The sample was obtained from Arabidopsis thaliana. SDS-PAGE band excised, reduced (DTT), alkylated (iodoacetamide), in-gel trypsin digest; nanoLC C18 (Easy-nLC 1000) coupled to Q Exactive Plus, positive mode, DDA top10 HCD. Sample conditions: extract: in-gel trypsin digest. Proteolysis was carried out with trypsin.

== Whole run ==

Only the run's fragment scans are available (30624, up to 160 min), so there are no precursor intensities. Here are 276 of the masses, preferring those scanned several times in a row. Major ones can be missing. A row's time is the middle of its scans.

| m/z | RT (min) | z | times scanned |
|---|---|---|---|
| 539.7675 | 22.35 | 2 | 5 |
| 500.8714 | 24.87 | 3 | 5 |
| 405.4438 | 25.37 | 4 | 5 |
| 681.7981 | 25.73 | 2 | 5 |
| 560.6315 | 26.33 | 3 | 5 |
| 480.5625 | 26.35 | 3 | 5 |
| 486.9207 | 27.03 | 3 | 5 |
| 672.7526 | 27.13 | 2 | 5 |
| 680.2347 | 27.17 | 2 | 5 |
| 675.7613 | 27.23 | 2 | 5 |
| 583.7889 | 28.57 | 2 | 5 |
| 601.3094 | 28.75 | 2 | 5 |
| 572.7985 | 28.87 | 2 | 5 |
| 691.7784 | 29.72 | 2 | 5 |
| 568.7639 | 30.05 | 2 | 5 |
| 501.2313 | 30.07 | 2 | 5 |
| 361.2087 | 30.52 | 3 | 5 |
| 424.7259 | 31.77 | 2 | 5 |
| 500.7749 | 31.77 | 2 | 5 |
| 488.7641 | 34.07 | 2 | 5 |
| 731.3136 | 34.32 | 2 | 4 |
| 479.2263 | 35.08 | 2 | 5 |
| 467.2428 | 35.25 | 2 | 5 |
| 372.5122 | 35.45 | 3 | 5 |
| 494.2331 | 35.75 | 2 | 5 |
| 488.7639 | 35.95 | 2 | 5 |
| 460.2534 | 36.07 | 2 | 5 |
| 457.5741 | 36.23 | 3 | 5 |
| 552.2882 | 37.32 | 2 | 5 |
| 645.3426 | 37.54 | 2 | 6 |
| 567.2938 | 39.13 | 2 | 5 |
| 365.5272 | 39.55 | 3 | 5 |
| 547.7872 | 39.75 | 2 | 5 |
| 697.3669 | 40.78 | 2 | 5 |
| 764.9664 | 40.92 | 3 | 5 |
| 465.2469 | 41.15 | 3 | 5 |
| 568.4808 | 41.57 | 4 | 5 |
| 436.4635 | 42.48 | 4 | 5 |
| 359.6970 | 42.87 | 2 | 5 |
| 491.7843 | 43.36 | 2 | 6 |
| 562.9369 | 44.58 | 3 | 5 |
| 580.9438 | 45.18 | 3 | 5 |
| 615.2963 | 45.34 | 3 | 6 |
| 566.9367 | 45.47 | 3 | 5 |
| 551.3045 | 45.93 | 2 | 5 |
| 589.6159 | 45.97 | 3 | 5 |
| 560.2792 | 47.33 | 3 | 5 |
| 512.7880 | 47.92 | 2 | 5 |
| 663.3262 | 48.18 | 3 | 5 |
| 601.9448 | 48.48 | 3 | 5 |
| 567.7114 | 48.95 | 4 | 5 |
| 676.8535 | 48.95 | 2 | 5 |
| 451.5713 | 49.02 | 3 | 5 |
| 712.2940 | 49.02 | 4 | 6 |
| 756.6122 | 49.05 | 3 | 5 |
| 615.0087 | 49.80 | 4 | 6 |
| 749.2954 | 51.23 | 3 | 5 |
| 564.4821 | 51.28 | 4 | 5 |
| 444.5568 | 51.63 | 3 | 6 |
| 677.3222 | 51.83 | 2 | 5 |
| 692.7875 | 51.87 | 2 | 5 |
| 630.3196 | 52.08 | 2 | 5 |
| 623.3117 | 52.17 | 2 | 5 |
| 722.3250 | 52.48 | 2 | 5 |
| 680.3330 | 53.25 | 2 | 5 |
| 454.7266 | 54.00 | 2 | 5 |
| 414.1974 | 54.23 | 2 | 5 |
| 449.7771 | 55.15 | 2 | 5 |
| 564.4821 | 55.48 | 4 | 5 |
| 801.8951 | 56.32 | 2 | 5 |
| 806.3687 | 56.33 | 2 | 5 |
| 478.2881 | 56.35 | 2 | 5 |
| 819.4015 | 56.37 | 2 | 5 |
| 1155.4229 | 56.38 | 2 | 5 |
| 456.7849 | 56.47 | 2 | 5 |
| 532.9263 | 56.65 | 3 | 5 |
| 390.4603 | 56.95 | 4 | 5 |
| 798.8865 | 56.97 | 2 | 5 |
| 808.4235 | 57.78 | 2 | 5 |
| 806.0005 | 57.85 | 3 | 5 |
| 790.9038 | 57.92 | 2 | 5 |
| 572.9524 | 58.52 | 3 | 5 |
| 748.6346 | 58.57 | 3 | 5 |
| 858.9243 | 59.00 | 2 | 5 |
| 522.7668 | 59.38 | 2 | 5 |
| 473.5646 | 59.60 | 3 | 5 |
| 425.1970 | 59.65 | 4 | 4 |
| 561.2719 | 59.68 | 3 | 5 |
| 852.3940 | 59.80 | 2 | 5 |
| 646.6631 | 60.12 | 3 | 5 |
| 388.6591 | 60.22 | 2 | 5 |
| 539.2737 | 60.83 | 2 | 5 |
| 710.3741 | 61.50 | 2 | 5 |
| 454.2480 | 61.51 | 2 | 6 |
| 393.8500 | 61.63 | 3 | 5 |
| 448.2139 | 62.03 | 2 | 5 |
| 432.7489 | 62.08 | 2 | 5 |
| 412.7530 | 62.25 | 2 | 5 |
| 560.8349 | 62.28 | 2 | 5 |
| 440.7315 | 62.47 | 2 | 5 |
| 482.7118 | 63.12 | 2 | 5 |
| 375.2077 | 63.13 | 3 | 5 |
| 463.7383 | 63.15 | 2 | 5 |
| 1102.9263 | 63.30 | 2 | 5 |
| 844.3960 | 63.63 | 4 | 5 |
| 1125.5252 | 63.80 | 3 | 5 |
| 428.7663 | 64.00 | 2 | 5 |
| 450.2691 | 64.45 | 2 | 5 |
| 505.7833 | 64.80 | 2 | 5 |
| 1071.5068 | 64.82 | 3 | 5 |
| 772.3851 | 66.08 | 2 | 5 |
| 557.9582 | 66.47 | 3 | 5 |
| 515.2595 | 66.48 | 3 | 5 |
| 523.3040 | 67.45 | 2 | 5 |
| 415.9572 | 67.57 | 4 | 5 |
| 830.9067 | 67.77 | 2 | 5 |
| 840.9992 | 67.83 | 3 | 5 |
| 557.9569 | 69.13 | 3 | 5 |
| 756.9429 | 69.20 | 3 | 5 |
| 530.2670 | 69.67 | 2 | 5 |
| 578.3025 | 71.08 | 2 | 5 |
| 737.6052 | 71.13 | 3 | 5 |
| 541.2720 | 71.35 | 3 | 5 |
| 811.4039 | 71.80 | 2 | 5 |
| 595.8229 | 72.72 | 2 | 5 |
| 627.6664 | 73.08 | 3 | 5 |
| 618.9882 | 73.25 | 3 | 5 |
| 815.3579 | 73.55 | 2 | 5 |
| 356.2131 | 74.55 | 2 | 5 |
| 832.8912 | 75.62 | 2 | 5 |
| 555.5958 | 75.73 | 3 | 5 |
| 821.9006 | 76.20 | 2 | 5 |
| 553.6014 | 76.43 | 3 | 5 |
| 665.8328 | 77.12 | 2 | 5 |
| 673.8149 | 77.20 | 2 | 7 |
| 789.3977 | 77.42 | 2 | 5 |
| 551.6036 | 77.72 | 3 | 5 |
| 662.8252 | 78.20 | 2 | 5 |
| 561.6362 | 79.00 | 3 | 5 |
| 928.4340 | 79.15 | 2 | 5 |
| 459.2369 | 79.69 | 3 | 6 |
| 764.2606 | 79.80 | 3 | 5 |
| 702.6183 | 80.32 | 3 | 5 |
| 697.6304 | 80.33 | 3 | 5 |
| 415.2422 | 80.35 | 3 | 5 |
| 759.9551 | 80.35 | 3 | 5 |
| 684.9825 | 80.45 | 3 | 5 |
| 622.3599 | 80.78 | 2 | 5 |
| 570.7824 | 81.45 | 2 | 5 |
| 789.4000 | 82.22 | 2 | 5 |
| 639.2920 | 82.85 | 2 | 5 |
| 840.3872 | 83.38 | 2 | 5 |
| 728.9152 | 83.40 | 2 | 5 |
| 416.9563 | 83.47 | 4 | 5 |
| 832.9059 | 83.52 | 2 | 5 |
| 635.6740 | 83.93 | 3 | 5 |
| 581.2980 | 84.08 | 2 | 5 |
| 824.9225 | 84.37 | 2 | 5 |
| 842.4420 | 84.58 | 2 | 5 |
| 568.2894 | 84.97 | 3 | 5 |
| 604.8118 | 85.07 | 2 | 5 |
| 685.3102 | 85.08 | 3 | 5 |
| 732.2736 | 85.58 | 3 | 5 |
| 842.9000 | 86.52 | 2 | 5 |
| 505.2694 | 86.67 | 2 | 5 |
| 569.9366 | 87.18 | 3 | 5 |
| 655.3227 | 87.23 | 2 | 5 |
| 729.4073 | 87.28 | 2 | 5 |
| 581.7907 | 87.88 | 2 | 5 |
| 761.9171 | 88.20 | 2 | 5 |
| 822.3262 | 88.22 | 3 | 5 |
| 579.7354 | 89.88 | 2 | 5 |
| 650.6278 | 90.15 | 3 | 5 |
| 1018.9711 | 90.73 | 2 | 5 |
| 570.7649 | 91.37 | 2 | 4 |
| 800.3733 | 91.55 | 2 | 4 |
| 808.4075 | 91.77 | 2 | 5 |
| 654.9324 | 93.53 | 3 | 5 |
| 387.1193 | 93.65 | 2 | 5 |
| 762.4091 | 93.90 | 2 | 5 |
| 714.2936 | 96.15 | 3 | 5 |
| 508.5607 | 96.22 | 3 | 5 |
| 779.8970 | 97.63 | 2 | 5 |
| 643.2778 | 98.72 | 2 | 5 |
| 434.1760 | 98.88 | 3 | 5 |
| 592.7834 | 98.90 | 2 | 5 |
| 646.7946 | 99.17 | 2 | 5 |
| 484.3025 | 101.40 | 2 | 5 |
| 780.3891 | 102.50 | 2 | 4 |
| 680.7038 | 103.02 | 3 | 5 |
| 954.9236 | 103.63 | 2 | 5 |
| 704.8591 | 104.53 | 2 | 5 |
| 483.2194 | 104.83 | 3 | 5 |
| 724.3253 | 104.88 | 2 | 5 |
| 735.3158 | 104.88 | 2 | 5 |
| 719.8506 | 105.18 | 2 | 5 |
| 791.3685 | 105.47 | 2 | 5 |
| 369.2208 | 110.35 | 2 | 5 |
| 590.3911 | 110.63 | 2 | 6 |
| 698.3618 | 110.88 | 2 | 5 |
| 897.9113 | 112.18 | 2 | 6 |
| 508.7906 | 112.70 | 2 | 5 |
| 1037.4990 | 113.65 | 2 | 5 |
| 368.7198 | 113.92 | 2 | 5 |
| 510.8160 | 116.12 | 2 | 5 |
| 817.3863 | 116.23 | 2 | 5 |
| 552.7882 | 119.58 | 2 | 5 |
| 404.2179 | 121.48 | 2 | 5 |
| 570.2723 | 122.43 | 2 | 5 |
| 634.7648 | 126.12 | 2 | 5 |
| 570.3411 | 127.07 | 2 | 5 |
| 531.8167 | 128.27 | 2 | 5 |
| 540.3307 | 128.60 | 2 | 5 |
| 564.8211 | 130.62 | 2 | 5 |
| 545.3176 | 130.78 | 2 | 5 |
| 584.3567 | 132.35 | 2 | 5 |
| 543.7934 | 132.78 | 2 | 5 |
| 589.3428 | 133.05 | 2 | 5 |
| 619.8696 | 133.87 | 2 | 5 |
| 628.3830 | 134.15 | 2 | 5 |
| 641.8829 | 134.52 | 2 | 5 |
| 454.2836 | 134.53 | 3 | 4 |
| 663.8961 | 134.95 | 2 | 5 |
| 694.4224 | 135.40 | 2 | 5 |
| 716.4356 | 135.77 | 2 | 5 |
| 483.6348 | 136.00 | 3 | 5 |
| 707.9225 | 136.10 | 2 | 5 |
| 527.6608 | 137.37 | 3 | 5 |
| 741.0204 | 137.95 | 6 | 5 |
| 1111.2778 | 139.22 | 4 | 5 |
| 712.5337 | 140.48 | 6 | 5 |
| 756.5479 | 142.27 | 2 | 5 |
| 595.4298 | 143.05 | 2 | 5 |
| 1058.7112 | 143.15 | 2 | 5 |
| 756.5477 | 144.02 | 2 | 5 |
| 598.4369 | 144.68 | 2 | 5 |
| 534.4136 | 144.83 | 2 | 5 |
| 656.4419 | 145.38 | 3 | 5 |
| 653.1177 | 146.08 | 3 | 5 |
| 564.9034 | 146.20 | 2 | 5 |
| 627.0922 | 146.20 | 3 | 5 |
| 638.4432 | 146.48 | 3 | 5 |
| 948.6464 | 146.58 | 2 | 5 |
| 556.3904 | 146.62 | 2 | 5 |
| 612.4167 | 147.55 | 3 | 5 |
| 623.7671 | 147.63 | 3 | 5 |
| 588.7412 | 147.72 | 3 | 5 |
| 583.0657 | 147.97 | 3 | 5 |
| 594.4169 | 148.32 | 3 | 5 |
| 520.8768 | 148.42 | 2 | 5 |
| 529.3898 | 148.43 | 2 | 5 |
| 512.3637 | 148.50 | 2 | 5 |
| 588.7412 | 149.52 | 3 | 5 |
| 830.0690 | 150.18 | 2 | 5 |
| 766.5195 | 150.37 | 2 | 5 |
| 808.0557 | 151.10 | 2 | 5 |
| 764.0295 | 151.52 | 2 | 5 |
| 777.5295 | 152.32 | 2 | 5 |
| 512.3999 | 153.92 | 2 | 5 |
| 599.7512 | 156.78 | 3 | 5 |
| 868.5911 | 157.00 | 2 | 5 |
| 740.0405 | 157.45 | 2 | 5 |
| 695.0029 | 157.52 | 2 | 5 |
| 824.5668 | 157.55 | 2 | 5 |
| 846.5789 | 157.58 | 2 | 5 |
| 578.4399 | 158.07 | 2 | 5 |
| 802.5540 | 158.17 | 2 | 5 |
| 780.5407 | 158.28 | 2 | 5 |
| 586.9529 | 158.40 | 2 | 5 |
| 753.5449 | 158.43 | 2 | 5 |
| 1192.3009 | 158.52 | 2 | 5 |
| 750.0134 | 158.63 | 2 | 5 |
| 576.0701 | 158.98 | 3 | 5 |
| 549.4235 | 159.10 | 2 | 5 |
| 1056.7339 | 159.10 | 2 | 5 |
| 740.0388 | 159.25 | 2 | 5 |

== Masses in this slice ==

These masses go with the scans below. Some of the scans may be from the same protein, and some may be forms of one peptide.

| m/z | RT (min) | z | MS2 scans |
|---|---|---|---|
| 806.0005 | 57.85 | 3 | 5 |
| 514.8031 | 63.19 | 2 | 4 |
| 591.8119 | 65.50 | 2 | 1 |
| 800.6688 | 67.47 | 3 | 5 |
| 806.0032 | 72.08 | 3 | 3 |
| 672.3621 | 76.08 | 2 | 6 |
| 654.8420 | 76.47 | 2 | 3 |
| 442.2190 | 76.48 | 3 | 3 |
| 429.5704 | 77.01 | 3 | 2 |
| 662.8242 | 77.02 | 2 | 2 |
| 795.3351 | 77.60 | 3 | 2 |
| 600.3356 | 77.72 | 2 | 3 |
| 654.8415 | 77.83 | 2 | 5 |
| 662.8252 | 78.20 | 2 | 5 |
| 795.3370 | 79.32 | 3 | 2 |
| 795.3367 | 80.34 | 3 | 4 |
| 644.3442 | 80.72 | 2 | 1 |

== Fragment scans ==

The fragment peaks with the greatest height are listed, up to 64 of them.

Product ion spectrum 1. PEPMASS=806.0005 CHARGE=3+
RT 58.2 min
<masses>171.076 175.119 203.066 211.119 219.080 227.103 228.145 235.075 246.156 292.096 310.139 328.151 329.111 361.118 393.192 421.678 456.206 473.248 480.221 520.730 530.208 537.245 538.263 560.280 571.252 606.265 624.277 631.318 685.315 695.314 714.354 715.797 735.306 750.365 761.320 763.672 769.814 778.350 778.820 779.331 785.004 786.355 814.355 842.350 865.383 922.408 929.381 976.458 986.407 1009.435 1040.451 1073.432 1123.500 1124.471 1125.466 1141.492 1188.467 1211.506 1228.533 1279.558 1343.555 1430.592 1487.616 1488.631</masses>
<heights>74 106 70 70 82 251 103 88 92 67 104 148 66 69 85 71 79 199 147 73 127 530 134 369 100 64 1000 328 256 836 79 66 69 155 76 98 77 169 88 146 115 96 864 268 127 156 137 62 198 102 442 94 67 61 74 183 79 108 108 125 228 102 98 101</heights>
Assignments: y1 (175.119), b2-NH3 (211.119), b2 (228.145), y2 (246.156), internal PET-H2O (310.139), internal PET (328.151), y8++ (421.678), b7++ (456.206), b8++ (520.730), internal PETSD (530.208), b9++ (571.252), b10-NH3++ (606.265), b5 (685.315), b12++ (715.797), b13-H2O++ (735.306), b14-H2O++ (778.820), a6 (786.355), b6 (814.355), y8 (842.350), y9 (929.381), b8-CH4SO (976.458), y10 (986.407), b8 (1040.451), y11 (1073.432), b9-H2O (1123.500), b9-NH3 (1124.471), b9-NH3 isotope (1125.466), b9 (1141.492), y12 (1188.467), b10-NH3 (1211.506), b10 (1228.533), b11-CH4SO (1279.558), b11 (1343.555), b12 (1430.592), b13 (1487.616), b13 isotope (1488.631)
Match: ARFYM[Oxidation]EPETSDSGSM[Dioxidation]ASGSMAR 0.45 or ARFYM[Oxidation]EPETSDSGSMASGSM[Dioxidation]AR 0.40
Same sequence; the site is what is uncertain.
Protein: Protein argonaute 1 (AGO1, O04379)

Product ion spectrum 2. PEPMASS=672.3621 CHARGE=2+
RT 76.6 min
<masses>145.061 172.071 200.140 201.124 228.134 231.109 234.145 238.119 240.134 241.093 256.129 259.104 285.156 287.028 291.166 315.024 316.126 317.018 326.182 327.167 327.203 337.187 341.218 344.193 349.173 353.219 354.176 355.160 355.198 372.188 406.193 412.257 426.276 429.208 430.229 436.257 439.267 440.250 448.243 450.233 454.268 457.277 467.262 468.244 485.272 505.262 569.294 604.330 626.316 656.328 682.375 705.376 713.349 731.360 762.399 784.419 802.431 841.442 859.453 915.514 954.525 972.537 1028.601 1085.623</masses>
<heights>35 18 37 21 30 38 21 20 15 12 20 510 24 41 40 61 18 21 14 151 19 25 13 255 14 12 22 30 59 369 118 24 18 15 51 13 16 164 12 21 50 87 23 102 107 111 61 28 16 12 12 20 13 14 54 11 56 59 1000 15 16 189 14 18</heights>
Assignments: b2 (145.061), internal GN (172.071), internal NI-CO (200.140), internal TV (201.124), internal NI (228.134), a3 (231.109), y2 (234.145), internal PGT-H2O (238.119), b3-H2O (241.093), internal PGT (256.129), b3 (259.104), internal GNI (285.156), internal NIL (341.218), a4 (344.193), b4-H2O (354.176), b4-NH3 (355.160), internal PGTV (355.198), b4 (372.188), y3 (406.193), y8++ (430.229), internal PGTVV (454.268), a5 (457.277), b5-H2O (467.262), b5-NH3 (468.244), b5 (485.272), y4 (505.262), y5 (604.330), internal PGTVVD[Carbamidomethyl] (626.316), y6 (705.376), y7 (762.399), y8-H2O (841.442), y8 (859.453), y9-H2O (954.525), y9 (972.537), y10 (1085.623)
Match: SGNILPGTVVD[Carbamidomethyl]SK 0.70
Protein: Protein argonaute 1 (AGO1, O04379), if the peptide is right

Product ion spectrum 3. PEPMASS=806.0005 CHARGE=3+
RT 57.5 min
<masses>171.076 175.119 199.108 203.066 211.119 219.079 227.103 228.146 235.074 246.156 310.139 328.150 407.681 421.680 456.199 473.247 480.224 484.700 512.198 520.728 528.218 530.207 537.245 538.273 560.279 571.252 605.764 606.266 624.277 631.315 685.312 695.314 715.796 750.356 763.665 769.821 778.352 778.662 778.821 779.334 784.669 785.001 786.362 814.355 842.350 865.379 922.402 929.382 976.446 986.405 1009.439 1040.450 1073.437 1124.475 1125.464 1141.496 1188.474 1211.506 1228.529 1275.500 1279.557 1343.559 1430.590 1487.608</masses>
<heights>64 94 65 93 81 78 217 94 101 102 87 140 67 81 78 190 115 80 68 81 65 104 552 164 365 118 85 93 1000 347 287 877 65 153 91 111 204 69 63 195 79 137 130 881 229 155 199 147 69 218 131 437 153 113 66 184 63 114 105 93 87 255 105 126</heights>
Assignments: y1 (175.119), internal EP-CO (199.108), internal SD (203.066), b2-NH3 (211.119), internal SM (219.079), internal EP (227.103), b2 (228.146), internal M[Dioxidation]A (235.074), y2 (246.156), internal PET-H2O (310.139), internal PET (328.150), b6++ (407.681), y8++ (421.680), y10-H2O++ (484.700), b8++ (520.728), y11-H2O++ (528.218), internal PETSD (530.207), b4 (538.273), b9++ (571.252), b10-H2O++ (605.764), b10-H2O++ isotope (606.266), b5 (685.312), b12++ (715.796), b6-CH4SO (750.356), b14-H2O++ (778.821), precursor-CH4SO+++ (784.669), precursor-CH4SO+++ isotope (785.001), a6 (786.362), b6 (814.355), y8 (842.350), y9 (929.382), b8-CH4SO (976.446), y10 (986.405), b8 (1040.450), y11 (1073.437), b9-NH3 (1124.475), b9 (1141.496), b10-NH3 (1211.506), b10 (1228.529), y13 (1275.500), b11-CH4SO (1279.557), b11 (1343.559), b12 (1430.590), b13 (1487.608)
Match: ARFYM[Oxidation]EPETSDSGSM[Dioxidation]ASGSMAR 0.45 or ARFYM[Oxidation]EPETSDSGSMASGSM[Dioxidation]AR 0.40
Same sequence; the site is what is uncertain.
Protein: Protein argonaute 1 (AGO1, O04379)

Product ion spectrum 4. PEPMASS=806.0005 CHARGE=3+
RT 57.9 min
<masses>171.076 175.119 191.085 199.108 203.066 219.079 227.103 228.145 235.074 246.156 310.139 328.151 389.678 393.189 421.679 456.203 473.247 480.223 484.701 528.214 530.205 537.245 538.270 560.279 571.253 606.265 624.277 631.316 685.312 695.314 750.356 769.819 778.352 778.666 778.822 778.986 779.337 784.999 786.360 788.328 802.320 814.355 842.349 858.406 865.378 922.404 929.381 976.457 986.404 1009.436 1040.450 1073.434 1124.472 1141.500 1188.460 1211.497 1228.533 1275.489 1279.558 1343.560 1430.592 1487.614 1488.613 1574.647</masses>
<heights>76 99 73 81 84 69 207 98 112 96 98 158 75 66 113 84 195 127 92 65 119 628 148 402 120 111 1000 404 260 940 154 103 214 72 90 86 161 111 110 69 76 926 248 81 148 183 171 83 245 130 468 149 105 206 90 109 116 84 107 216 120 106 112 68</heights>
Assignments: y1 (175.119), internal SM-CO (191.085), internal EP-CO (199.108), internal SD (203.066), internal SM (219.079), internal EP (227.103), b2 (228.145), internal M[Dioxidation]A (235.074), y2 (246.156), internal PET-H2O (310.139), internal PET (328.151), y8++ (421.679), b7++ (456.203), y10-H2O++ (484.701), y11-H2O++ (528.214), internal PETSD (530.205), b9++ (571.253), b5 (685.312), b6-CH4SO (750.356), b14-H2O++ (778.822), a6 (786.360), b6 (814.355), y8 (842.349), y9 (929.381), b8-CH4SO (976.457), y10 (986.404), b8 (1040.450), y11 (1073.434), b9-NH3 (1124.472), b9 (1141.500), y12 (1188.460), b10-NH3 (1211.497), b10 (1228.533), y13 (1275.489), b11-CH4SO (1279.558), b11 (1343.560), b12 (1430.592), b13 (1487.614), b13 isotope (1488.613), b14 (1574.647)
Match: ARFYM[Oxidation]EPETSDSGSM[Dioxidation]ASGSMAR 0.45 or ARFYM[Oxidation]EPETSDSGSMASGSM[Dioxidation]AR 0.45
Same sequence; the site is what is uncertain.
Protein: Protein argonaute 1 (AGO1, O04379)

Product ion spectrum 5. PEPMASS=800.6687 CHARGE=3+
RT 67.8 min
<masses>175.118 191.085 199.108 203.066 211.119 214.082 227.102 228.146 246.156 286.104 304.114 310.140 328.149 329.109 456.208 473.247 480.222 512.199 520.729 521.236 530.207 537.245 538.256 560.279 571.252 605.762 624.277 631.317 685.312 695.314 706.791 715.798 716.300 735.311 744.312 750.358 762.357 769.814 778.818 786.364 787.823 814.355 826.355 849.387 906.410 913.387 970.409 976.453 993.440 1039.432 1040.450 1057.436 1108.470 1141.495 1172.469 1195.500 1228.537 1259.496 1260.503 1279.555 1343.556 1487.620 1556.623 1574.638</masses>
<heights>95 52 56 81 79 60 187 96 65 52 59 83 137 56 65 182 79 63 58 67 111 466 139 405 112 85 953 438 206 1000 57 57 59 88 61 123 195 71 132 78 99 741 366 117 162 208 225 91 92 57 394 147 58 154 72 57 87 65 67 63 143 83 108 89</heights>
Assignments: y1 (175.118), internal EP-CO (199.108), internal SD (203.066), b2-NH3 (211.119), internal EP (227.102), b2 (228.146), y2 (246.156), internal TSD-H2O (286.104), internal TSD (304.114), internal PET-H2O (310.140), internal PET (328.149), b7++ (456.208), y5-CH4SO (473.247), y4 (480.222), b8++ (520.729), internal PETSD (530.207), y5 (537.245), y6-CH4SO (560.279), b9++ (571.252), b10-H2O++ (605.762), y6 (624.277), y7-CH4SO (631.317), b5 (685.312), y7 (695.314), b12-H2O++ (706.791), b12++ (715.798), b12++ isotope (716.300), b13-H2O++ (735.311), b13++ (744.312), b6-CH4SO (750.358), y8-CH4SO (762.357), b14-H2O++ (778.818), a6 (786.364), b14++ (787.823), b6 (814.355), y8 (826.355), y9-CH4SO (849.387), y10-CH4SO (906.410), y9 (913.387), y10 (970.409), b8-CH4SO (976.453), y11-CH4SO (993.440), y11-H2O (1039.432), b8 (1040.450), y11 (1057.436), y12-CH4SO (1108.470), b9 (1141.495), y12 (1172.469), y13-CH4SO (1195.500), b10 (1228.537), y13 (1259.496), y13 isotope (1260.503), b11-CH4SO (1279.555), b11 (1343.556), b13 (1487.620), b14-H2O (1556.623), b14 (1574.638)
Match: ARFYM[Oxidation]EPETSDSGSMASGSM[Oxidation]AR 0.99
Protein: Protein argonaute 1 (AGO1, O04379)

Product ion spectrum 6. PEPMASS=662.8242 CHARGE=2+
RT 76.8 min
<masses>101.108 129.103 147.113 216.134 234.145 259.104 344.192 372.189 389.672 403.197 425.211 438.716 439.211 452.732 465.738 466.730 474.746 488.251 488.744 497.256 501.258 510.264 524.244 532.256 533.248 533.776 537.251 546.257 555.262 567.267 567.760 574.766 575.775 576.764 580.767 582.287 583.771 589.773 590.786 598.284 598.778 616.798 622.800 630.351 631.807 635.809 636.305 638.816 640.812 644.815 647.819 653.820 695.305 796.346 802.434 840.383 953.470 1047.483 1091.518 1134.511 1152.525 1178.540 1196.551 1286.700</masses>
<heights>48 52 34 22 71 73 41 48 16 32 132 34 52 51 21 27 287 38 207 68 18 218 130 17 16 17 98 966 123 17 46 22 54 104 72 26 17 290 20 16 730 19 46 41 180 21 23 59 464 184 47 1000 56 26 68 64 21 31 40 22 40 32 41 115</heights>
Assignments: imm K (101.108), y1-H2O (129.103), y1 (147.113), y2-H2O (216.134), y2 (234.145), b3 (259.104), a4 (344.192), b4 (372.189), y10++ (533.776), y11-NH3++ (582.287), precursor-H2O++ (653.820), y8 (840.383), y9 (953.470), b11 (1091.518), b12 (1178.540)
Match: SGNILPGTVVDSK with a calcium ion in place of two protons (+37.947 Da) (unlocalised) 0.30
Protein: Protein argonaute 1 (AGO1, O04379), if the peptide is right

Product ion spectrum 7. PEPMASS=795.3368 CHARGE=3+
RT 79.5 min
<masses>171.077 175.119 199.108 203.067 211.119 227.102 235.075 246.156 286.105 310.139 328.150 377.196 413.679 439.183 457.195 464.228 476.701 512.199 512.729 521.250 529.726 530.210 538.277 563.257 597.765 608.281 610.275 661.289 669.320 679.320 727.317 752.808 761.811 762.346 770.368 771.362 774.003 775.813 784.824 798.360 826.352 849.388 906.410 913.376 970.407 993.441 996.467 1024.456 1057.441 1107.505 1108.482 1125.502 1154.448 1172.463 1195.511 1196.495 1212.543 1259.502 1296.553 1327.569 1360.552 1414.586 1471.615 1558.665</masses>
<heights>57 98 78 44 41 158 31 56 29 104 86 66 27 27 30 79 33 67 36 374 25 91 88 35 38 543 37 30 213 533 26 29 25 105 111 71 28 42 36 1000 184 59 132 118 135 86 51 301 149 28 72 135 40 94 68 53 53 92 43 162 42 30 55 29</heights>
Relative to scan 5, this peptide measures about 16.00 Da lighter. Recurring here: scan 5's y1, y2, y8, y9, y10, y11, y12 and y13. Moved by the same mass, divided by the ion's charge: scan 5's b5 to 669.320, b6 to 798.360, b8 to 1024.456, b8++ to 512.729, b9 to 1125.502.
Assignments: y1 (175.119), internal EP-CO (199.108), internal SD (203.067), b2-NH3 (211.119), internal EP (227.102), internal SM[Oxidation] (235.075), y2 (246.156), internal PET-H2O (310.139), internal PET (328.150), y3 (377.196), y8++ (413.679), y9++ (457.195), y4 (464.228), y10-H2O++ (476.701), b8++ (512.729), y5 (521.250), internal PETSD (530.210), b4 (538.277), b9++ (563.257), b10-H2O++ (597.765), y6 (608.281), b5 (669.320), y7 (679.320), a6 (770.368), precursor-CH4SO+++ (774.003), y16-H2O++ (784.824), b6 (798.360), y8 (826.352), y9-CH4SO (849.388), y10-CH4SO (906.410), y9 (913.376), y10 (970.407), y11-CH4SO (993.441), a8 (996.467), b8 (1024.456), y11 (1057.441), b9-NH3 (1108.482), b9 (1125.502), y12-H2O (1154.448), y12 (1172.463), b10-NH3 (1195.511), b10 (1212.543), y13 (1259.502), y14-CH4SO (1296.553), b11 (1327.569), y14 (1360.552), b12 (1414.586), b13 (1471.615)
Match: ARFYMEPETSDSGSM[Oxidation]ASGSMAR 0.99
Protein: Protein argonaute 1 (AGO1, O04379)

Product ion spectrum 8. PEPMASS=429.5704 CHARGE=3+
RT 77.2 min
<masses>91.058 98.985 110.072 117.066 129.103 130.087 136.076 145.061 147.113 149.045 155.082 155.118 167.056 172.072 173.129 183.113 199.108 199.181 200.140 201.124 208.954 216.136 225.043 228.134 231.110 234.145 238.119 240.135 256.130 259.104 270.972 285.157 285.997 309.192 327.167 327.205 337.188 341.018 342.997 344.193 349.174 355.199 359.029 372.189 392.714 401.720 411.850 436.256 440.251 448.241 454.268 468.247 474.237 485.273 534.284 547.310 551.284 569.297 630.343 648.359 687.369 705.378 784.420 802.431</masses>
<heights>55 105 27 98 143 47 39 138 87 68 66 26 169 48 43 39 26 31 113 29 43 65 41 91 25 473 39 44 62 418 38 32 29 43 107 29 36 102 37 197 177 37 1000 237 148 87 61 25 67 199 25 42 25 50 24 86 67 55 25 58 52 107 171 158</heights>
Assignments: a2 (117.066), y1-H2O (129.103), y1-NH3 (130.087), b2 (145.061), y1 (147.113), internal PG (155.082), internal GN (172.072), internal TV-CO (173.129), internal TV-H2O (183.113), internal NI-CO (200.140), internal TV (201.124), y2-H2O (216.136), internal NI (228.134), a3 (231.110), y2 (234.145), internal PGT-H2O (238.119), internal PGT (256.130), b3 (259.104), internal GNI (285.157), a4 (344.193), y3 (349.174), internal PGTV (355.199), b4 (372.189), y8-H2O++ (392.714), y8++ (401.720), y4 (448.241), internal PGTVV (454.268), b5-NH3 (468.247), b5 (485.273), y5 (547.310), internal PGTVVD (569.297), y6-H2O (630.343), y6 (648.359), y7-H2O (687.369), y7 (705.378), y8-H2O (784.420), y8 (802.431)
Match: SGNILPGTVVDSK 0.99
Protein: Protein argonaute 1 (AGO1, O04379)

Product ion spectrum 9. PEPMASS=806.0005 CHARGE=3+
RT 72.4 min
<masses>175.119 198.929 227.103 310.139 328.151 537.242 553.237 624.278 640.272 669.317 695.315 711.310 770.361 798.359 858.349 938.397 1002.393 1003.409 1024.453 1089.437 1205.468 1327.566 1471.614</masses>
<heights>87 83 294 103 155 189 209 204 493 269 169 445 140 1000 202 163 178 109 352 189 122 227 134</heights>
Compared with scan 5, this peptide measures about 16.00 Da heavier. Recurring here: that scan's y1. Moved by the same mass: scan 5's y5 to 553.237, y6 to 640.272, y7 to 711.310.
Assignments: y1 (175.119), internal EP (227.103), internal PET-H2O (310.139), internal PET (328.151), y5 (553.237), y6 (640.272), b5 (669.317), y7 (711.310), a6 (770.361), b6 (798.359), y8 (858.349), y10-CH4SO (938.397), y10 (1002.393), b8 (1024.453), y11 (1089.437), b11 (1327.566), b13 (1471.614)
Match: ARFYMEPETSDSGSM[Oxidation]ASGSM[Dioxidation]AR 0.80
Protein: Protein argonaute 1 (AGO1, O04379), if the peptide is right

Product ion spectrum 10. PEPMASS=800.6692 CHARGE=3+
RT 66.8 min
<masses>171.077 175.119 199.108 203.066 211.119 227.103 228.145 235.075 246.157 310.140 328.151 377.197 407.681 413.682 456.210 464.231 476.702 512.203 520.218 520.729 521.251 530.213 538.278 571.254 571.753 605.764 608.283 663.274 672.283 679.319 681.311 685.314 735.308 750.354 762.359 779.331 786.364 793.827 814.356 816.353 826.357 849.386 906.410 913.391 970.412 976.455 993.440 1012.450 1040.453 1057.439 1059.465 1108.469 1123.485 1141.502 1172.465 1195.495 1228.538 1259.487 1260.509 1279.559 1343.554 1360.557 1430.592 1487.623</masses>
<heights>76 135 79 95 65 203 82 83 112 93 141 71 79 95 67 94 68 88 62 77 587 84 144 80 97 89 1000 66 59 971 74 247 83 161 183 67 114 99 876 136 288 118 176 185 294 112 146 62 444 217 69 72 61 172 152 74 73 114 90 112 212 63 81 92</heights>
Same precursor as scan 5. A modification may sit on another residue here, which would move the fragments between the two sites. The peaks in common include that scan's b13, y1, y2, y8, y9, y10, y11 and y12.
Assignments: y1 (175.119), internal EP-CO (199.108), internal SD (203.066), b2-NH3 (211.119), internal EP (227.103), b2 (228.145), internal SM[Oxidation] (235.075), y2 (246.157), internal PET-H2O (310.140), internal PET (328.151), y3 (377.197), b6++ (407.681), y8++ (413.682), b7++ (456.210), y4 (464.231), y10-H2O++ (476.702), y11-H2O++ (520.218), b8++ (520.729), y5 (521.251), internal PETSD (530.213), b4 (538.278), b9++ (571.254), b9++ isotope (571.753), b10-H2O++ (605.764), y6 (608.283), b11-H2O++ (663.274), b11++ (672.283), y7 (679.319), b5 (685.314), b13-H2O++ (735.308), b6-CH4SO (750.354), y8-CH4SO (762.359), a6 (786.364), y16++ (793.827), b6 (814.356), y8 (826.357), y9-CH4SO (849.386), y10-CH4SO (906.410), y9 (913.391), y10 (970.412), b8-CH4SO (976.455), y11-CH4SO (993.440), b8 (1040.453), y11 (1057.439), y12-CH4SO (1108.469), b9-H2O (1123.485), b9 (1141.502), y12 (1172.465), b10 (1228.538), b11-CH4SO (1279.559), b11 (1343.554), y14 (1360.557), b12 (1430.592), b13 (1487.623)
Match: ARFYM[Oxidation]EPETSDSGSM[Oxidation]ASGSMAR 0.99
Protein: Protein argonaute 1 (AGO1, O04379)

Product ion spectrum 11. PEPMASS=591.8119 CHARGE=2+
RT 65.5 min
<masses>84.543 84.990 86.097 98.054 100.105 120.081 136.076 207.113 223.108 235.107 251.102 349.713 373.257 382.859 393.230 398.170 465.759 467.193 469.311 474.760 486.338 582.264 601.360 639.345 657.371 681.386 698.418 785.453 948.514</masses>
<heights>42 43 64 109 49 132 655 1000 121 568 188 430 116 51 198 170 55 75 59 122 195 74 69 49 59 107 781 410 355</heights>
Assignments: nothing assigned
Match: no peptide assigned

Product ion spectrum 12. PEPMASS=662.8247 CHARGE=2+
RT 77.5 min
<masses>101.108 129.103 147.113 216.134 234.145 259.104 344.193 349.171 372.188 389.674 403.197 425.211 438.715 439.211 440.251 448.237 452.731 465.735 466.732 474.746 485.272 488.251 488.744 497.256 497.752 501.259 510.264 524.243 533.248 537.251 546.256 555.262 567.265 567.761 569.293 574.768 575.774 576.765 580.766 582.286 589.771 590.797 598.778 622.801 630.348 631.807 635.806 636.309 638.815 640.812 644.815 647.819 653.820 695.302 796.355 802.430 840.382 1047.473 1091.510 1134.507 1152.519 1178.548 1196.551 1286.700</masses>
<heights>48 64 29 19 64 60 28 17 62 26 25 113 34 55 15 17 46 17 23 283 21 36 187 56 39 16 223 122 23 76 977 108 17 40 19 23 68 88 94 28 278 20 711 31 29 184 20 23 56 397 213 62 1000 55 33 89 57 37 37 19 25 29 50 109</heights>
Assignments: nothing assigned
Match: not identified

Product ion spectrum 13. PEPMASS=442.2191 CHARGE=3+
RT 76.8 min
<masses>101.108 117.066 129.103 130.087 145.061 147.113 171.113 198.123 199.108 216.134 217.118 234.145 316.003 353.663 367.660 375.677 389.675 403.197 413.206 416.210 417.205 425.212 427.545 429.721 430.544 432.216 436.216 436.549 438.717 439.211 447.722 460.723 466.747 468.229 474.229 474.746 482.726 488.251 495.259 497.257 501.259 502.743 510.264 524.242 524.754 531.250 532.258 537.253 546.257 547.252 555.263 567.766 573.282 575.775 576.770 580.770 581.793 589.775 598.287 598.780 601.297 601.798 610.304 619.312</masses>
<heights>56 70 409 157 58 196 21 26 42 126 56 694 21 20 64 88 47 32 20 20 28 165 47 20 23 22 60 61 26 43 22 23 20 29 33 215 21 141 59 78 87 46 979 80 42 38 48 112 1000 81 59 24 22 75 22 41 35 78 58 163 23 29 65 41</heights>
Assignments: nothing assigned
Match: unassigned

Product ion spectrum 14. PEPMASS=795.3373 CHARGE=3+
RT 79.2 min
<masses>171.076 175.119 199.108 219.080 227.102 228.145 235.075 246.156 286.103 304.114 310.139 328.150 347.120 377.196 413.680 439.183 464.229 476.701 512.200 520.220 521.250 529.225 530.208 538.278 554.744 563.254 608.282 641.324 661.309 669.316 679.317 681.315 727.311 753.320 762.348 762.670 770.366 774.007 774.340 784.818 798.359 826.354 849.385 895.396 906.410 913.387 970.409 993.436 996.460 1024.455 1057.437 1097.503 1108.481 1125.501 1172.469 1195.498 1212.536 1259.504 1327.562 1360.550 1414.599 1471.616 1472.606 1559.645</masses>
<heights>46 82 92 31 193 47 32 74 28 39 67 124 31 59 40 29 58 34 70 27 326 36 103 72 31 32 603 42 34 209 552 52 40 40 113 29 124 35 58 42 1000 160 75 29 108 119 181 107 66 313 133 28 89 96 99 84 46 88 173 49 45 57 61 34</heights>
The same precursor as scan 7 and at about the same time. The peaks in common include that scan's y8, y8++, y9, y10, y11, y12, y13 and y14.
Assignments: y1 (175.119), internal EP-CO (199.108), internal M[Oxidation]A (219.080), internal EP (227.102), b2 (228.145), internal SM[Oxidation] (235.075), y2 (246.156), internal TSD-H2O (286.103), internal TSD (304.114), internal PET-H2O (310.139), internal PET (328.150), internal SDSG (347.120), y3 (377.196), y8++ (413.680), y4 (464.229), y10-H2O++ (476.701), y11-H2O++ (520.220), y5 (521.250), y11++ (529.225), internal PETSD (530.208), b4 (538.278), b9-NH3++ (554.744), b9++ (563.254), y6 (608.282), a5 (641.324), y7-H2O (661.309), b5 (669.316), y7 (679.317), b13-H2O++ (727.311), a6 (770.366), precursor-CH4SO+++ (774.007), precursor-CH4SO+++ isotope (774.340), y16-H2O++ (784.818), b6 (798.359), y8 (826.354), y9-CH4SO (849.385), y10-CH4SO (906.410), y9 (913.387), y10 (970.409), y11-CH4SO (993.436), a8 (996.460), b8 (1024.455), y11 (1057.437), a9 (1097.503), b9-NH3 (1108.481), b9 (1125.501), y12 (1172.469), y13-CH4SO (1195.498), b10 (1212.536), y13 (1259.504), b11 (1327.562), y14 (1360.550), b12 (1414.599), b13 (1471.616)
Match: ARFYMEPETSDSGSM[Oxidation]ASGSMAR 0.99
Protein: Protein argonaute 1 (AGO1, O04379)

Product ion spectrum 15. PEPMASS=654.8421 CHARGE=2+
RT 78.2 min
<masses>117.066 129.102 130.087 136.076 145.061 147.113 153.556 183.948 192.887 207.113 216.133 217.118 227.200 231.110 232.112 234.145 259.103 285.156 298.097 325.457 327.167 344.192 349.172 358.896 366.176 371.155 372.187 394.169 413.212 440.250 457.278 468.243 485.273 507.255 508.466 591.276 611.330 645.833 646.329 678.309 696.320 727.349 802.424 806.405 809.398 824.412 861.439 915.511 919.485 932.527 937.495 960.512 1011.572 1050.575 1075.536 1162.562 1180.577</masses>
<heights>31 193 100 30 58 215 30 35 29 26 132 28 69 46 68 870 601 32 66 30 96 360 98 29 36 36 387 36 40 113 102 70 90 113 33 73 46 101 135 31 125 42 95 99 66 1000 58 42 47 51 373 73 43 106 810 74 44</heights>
Assignments: nothing assigned
Match: not identified

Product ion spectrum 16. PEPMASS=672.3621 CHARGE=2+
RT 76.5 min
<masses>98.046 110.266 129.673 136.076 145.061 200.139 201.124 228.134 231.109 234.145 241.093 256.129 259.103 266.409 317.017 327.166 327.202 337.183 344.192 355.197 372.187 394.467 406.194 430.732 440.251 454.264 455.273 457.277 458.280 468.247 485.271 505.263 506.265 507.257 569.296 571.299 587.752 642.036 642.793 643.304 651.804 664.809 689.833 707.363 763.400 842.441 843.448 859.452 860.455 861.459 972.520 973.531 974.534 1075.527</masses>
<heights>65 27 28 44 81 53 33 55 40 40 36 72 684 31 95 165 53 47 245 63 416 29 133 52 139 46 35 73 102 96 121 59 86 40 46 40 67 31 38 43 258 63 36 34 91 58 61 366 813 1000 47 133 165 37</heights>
Relative to scan 8, the neutral mass is about 57.02 Da heavier. Shared peaks include scan 8's b2, b3, b4, b5 and y2. Moved by the same mass: that scan's y3 to 406.194, y4 to 505.263, y8 to 859.452.
Assignments: b2 (145.061), a3 (231.109), y2 (234.145), b3-H2O (241.093), internal PGT (256.129), b3 (259.103), a4 (344.192), internal PGTV (355.197), b4 (372.187), y3 (406.194), internal PGTVV (454.264), a5 (457.277), b5-NH3 (468.247), b5 (485.271), y4 (505.263), y8 (859.452)
Match: SGNILPGTVVD[Carbamidomethyl]SK 0.90
Protein: Protein argonaute 1 (AGO1, O04379)

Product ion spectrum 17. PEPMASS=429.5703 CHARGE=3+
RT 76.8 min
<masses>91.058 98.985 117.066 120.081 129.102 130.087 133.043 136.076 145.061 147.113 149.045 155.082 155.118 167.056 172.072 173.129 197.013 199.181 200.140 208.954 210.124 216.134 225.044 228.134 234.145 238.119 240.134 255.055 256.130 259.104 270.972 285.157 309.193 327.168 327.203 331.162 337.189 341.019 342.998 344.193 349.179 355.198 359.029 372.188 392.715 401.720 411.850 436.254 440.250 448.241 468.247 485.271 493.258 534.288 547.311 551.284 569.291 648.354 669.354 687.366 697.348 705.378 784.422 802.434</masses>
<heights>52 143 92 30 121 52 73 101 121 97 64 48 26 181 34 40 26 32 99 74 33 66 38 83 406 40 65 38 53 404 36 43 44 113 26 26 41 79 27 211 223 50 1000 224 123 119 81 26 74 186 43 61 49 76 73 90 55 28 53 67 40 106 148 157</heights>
The same precursor as scan 8 and at about the same time. Shared peaks include scan 8's y1, y2, y4, y5, y6, y7, y8 and y8++.
Assignments: a2 (117.066), y1-H2O (129.102), y1-NH3 (130.087), b2 (145.061), y1 (147.113), internal PG (155.082), internal GN (172.072), internal NI-CO (200.140), y2-H2O (216.134), internal NI (228.134), y2 (234.145), internal PGT-H2O (238.119), internal PGT (256.130), b3 (259.104), internal GNI (285.157), y3-H2O (331.162), a4 (344.193), internal PGTV (355.198), b4 (372.188), y8-H2O++ (392.715), y8++ (401.720), y4 (448.241), b5-NH3 (468.247), b5 (485.271), y5 (547.311), internal PGTVVD (569.291), y6 (648.354), y7-H2O (687.366), y7 (705.378), y8-H2O (784.422), y8 (802.434)
Match: SGNILPGTVVDSK 0.99
Protein: Protein argonaute 1 (AGO1, O04379)

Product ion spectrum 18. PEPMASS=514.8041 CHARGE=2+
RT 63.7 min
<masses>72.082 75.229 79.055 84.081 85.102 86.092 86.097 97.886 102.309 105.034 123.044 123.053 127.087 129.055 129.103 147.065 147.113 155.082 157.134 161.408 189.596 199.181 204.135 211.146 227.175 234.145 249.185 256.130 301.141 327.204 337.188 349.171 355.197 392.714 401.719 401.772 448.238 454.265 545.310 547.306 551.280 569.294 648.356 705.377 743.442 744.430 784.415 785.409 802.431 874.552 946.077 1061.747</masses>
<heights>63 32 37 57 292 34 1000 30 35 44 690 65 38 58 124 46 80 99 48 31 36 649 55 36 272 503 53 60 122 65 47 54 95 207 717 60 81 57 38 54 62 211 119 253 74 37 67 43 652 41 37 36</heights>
Against scan 17, this peptide measures about 258.10 Da lighter. Shared peaks include that scan's y1, y2, y4, y5, y6, y7, y8 and y8++. Moved by the same mass: scan 17's b5 to 227.175 (b2 here).
Assignments: imm V (72.082), imm K-NH3 (84.081), imm L/I (86.097), internal PG-CO (127.087), y1-H2O (129.103), y1 (147.113), internal PG (155.082), a2 (199.181), internal LP (211.146), b2 (227.175), y2 (234.145), internal PGT (256.130), y3 (349.171), internal PGTV (355.197), y8-H2O++ (392.714), y8++ (401.719), y4 (448.238), internal PGTVV (454.265), y5 (547.306), internal PGTVVD (569.294), y6 (648.356), y7 (705.377), y8-H2O (784.415), y8-NH3 (785.409), y8 (802.431)
Match: ILPGTVVDSK 0.99
Protein: Protein argonaute 1 (AGO1, O04379)

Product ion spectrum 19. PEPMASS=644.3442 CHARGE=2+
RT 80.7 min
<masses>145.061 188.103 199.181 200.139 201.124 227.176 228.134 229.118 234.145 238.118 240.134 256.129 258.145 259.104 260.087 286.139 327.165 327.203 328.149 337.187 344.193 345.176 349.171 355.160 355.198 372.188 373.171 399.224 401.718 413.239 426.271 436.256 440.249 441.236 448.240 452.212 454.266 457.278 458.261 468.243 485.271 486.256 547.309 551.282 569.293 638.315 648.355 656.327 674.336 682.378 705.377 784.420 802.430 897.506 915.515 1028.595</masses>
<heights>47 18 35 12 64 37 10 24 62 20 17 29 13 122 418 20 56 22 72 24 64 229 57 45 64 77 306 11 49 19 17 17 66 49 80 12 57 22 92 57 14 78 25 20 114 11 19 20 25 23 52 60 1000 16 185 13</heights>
Compared with scan 8, the neutral mass is about 0.98 Da heavier. Shared peaks include scan 8's y2, y3, y4, y5, y6, y7, y8 and y8++. Shifted by that mass: that scan's b3 to 260.087, b4 to 373.171, b5 to 486.256.
Assignments: b2 (145.061), internal IL-CO (199.181), internal TV (201.124), internal IL (227.176), internal N[Deamidated]I (229.118), y2 (234.145), internal PGT-H2O (238.118), internal GTV-H2O (240.134), internal PGT (256.129), internal GTV (258.145), b3 (260.087), internal GN[Deamidated]I (286.139), a4 (345.176), y3 (349.171), b4-H2O (355.160), internal PGTV (355.198), b4 (373.171), internal GN[Deamidated]IL (399.224), y8++ (401.718), y4 (448.240), internal PGTVV (454.266), y9++ (458.261), b5-H2O (468.243), b5 (486.256), y5 (547.309), internal PGTVVD (569.293), y6 (648.355), y7 (705.377), y8-H2O (784.420), y8 (802.430), y9-H2O (897.506), y9 (915.515), y10 (1028.595)
Match: SGN[Deamidated]ILPGTVVDSK 0.99
Protein: Protein argonaute 1 (AGO1, O04379)

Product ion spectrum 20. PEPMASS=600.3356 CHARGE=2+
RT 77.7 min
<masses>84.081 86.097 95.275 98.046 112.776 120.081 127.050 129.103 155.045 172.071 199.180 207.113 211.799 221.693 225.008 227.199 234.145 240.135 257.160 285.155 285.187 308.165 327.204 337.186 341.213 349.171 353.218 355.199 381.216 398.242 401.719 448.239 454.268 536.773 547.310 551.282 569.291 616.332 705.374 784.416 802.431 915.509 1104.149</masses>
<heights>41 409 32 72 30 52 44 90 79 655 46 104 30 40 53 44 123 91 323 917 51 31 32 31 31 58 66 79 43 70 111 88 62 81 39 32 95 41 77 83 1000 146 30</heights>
Compared with scan 17, the neutral mass is about 87.03 Da lighter. The peaks in common include that scan's y2, y4, y5, y7, y8 and y8++. Moved by the same mass: that scan's b3 to 172.071 (b2 here), b4 to 285.155 (b3 here), b5 to 398.242 (b4 here).
Assignments: imm K-NH3 (84.081), imm L/I (86.097), y1-H2O (129.103), b2-NH3 (155.045), b2 (172.071), y2 (234.145), a3 (257.160), b3 (285.155), y3 (349.171), internal PGTV (355.199), b4-NH3 (381.216), b4 (398.242), y8++ (401.719), y4 (448.239), internal PGTVV (454.268), y5 (547.310), internal PGTVVD (569.291), y7 (705.374), y8-H2O (784.416), y8 (802.431), y9 (915.509)
Match: GNILPGTVVDSK 0.99
Protein: Protein argonaute 1 (AGO1, O04379)

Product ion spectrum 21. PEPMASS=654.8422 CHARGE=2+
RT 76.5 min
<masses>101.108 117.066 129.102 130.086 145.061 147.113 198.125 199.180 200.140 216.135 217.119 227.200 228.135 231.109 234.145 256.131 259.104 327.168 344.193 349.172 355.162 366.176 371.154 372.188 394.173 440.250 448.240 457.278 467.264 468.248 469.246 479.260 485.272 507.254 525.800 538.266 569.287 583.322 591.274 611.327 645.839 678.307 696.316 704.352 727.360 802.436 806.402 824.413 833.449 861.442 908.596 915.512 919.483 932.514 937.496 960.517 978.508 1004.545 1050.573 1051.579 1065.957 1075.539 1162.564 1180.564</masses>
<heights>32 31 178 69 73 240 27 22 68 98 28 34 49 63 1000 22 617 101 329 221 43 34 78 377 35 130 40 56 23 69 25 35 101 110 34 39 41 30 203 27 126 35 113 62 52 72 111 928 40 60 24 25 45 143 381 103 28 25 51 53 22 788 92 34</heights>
Assignments: nothing assigned
Match: none found

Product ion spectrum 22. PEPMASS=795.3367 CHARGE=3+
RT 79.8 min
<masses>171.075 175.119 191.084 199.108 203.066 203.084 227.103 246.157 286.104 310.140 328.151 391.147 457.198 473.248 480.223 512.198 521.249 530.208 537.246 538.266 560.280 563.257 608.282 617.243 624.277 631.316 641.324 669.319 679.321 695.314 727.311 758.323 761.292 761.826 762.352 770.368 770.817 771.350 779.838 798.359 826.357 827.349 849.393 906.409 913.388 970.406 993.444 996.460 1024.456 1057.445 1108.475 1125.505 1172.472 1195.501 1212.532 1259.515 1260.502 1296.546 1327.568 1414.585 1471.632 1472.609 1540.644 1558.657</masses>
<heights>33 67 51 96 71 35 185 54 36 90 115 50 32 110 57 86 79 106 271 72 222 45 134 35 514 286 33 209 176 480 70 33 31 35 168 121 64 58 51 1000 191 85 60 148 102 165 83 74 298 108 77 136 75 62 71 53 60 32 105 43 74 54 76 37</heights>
Same precursor as scan 7 and at about the same time. A modification may sit on another residue here, which would move the fragments between the two sites. Shared peaks include scan 7's y2, y8, y9, y9++, y10, y11, y12 and y13.
Assignments: y1 (175.119), internal EP-CO (199.108), internal SD (203.066), internal MA (203.084), internal EP (227.103), y2 (246.157), internal PET-H2O (310.140), internal PET (328.151), internal TSDS (391.147), y9++ (457.198), y5-CH4SO (473.248), y4 (480.223), b4-NH3 (521.249), internal PETSD (530.208), y5 (537.246), y6-CH4SO (560.280), b9++ (563.257), internal PETSDS (617.243), y6 (624.277), y7-CH4SO (631.316), a5 (641.324), b5 (669.319), y7 (695.314), b13-H2O++ (727.311), y8-CH4SO (762.352), a6 (770.368), b14-H2O++ (770.817), b14++ (779.838), b6 (798.359), y8 (826.357), y9-CH4SO (849.393), y10-CH4SO (906.409), y9 (913.388), y10 (970.406), y11-CH4SO (993.444), a8 (996.460), b8 (1024.456), y11 (1057.445), b9-NH3 (1108.475), b9 (1125.505), y12 (1172.472), b10-NH3 (1195.501), b10 (1212.532), y13 (1259.515), y14-CH4SO (1296.546), b11 (1327.568), b12 (1414.585), b13 (1471.632), b14-H2O (1540.644), b14 (1558.657)
Match: ARFYMEPETSDSGSMASGSM[Oxidation]AR 0.98
Protein: Protein argonaute 1 (AGO1, O04379)

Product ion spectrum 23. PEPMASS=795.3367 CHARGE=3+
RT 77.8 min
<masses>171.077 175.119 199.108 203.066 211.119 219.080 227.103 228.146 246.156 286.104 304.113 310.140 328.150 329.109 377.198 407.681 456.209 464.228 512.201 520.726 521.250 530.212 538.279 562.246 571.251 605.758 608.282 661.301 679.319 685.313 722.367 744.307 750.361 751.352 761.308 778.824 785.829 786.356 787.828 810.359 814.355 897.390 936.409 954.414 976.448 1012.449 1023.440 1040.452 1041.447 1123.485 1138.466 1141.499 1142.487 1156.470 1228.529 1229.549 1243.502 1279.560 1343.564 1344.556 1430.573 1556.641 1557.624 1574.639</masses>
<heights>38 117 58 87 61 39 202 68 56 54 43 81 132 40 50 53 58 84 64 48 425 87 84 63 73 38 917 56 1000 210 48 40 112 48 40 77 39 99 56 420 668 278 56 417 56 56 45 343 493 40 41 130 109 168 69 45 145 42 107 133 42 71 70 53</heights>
The same precursor as scan 7, but 2 min earlier. A modification may sit on another residue here, which would move the fragments between the two sites. Shared peaks include that scan's b4, y1, y2, y3, y4, y5, y6 and y7.
Assignments: y1 (175.119), internal EP-CO (199.108), internal SD (203.066), b2-NH3 (211.119), internal SM (219.080), internal EP (227.103), b2 (228.146), y2 (246.156), internal TSD-H2O (286.104), internal TSD (304.113), internal PET-H2O (310.140), internal PET (328.150), y3 (377.198), b6++ (407.681), b7++ (456.209), y4 (464.228), b8++ (520.726), y5 (521.250), internal PETSD (530.212), b4 (538.279), b9-H2O++ (562.246), b9++ (571.251), b10-H2O++ (605.758), y6 (608.282), y7-H2O (661.301), y7 (679.319), b5 (685.313), b13++ (744.307), b6-CH4SO (750.361), b14-H2O++ (778.824), y16++ (785.829), a6 (786.356), b14++ (787.828), y8 (810.359), b6 (814.355), y9 (897.390), y10-H2O (936.409), y10 (954.414), b8-CH4SO (976.448), a8 (1012.449), b8 (1040.452), y11 (1041.447), b9-H2O (1123.485), y12-H2O (1138.466), b9 (1141.499), y12 (1156.470), b10 (1228.529), y13 (1243.502), b11-CH4SO (1279.560), b11 (1343.564), y14 (1344.556), b12 (1430.573), b14-H2O (1556.641), b14-NH3 (1557.624), b14 (1574.639)
Match: ARFYM[Oxidation]EPETSDSGSMASGSMAR 0.99
Protein: Protein argonaute 1 (AGO1, O04379)

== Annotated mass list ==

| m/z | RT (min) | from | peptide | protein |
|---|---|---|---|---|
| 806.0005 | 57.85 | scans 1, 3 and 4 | ARFYM[Oxidation]EPETSDSGSM[Dioxidation]ASGSMAR (site uncertain) | AGO1 |
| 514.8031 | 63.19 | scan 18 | ILPGTVVDSK | AGO1 |
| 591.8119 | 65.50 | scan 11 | unknown | - |
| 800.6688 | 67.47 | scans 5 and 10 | ARFYM[Oxidation]EPETSDSGSMASGSM[Oxidation]AR | AGO1 |
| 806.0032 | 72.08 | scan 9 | ARFYMEPETSDSGSM[Oxidation]ASGSM[Dioxidation]AR (uncertain) | AGO1, if the peptide is right |
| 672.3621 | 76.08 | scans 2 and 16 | SGNILPGTVVD[Carbamidomethyl]SK | AGO1 |
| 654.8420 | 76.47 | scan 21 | unknown | - |
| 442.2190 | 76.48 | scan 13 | unknown | - |
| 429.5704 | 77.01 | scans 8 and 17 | SGNILPGTVVDSK | AGO1 |
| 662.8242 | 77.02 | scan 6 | SGNILPGTVVDSK, carrying a calcium ion in place of two protons (+37.947 Da) at an undetermined site (only a guess) | AGO1, if the peptide is right |
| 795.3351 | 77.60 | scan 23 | ARFYM[Oxidation]EPETSDSGSMASGSMAR | AGO1 |
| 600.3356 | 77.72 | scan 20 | GNILPGTVVDSK | AGO1 |
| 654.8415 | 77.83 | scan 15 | unknown | - |
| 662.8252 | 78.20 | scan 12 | unknown | - |
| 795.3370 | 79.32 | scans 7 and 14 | ARFYMEPETSDSGSM[Oxidation]ASGSMAR | AGO1 |
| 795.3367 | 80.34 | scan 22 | ARFYMEPETSDSGSMASGSM[Oxidation]AR | AGO1 |
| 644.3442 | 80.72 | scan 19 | SGN[Deamidated]ILPGTVVDSK | AGO1 |

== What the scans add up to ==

- Scans 1, 3, 4, 5, 7, 8, 10, 14, 16, 17, 18, 19, 20, 22 and 23: 4 peptides of Protein argonaute 1 (AGO1, O04379). These scans cover residues 906-918 and 992-1013 of its 1048 residues. Scans 2, 6 and 9 may belong here too.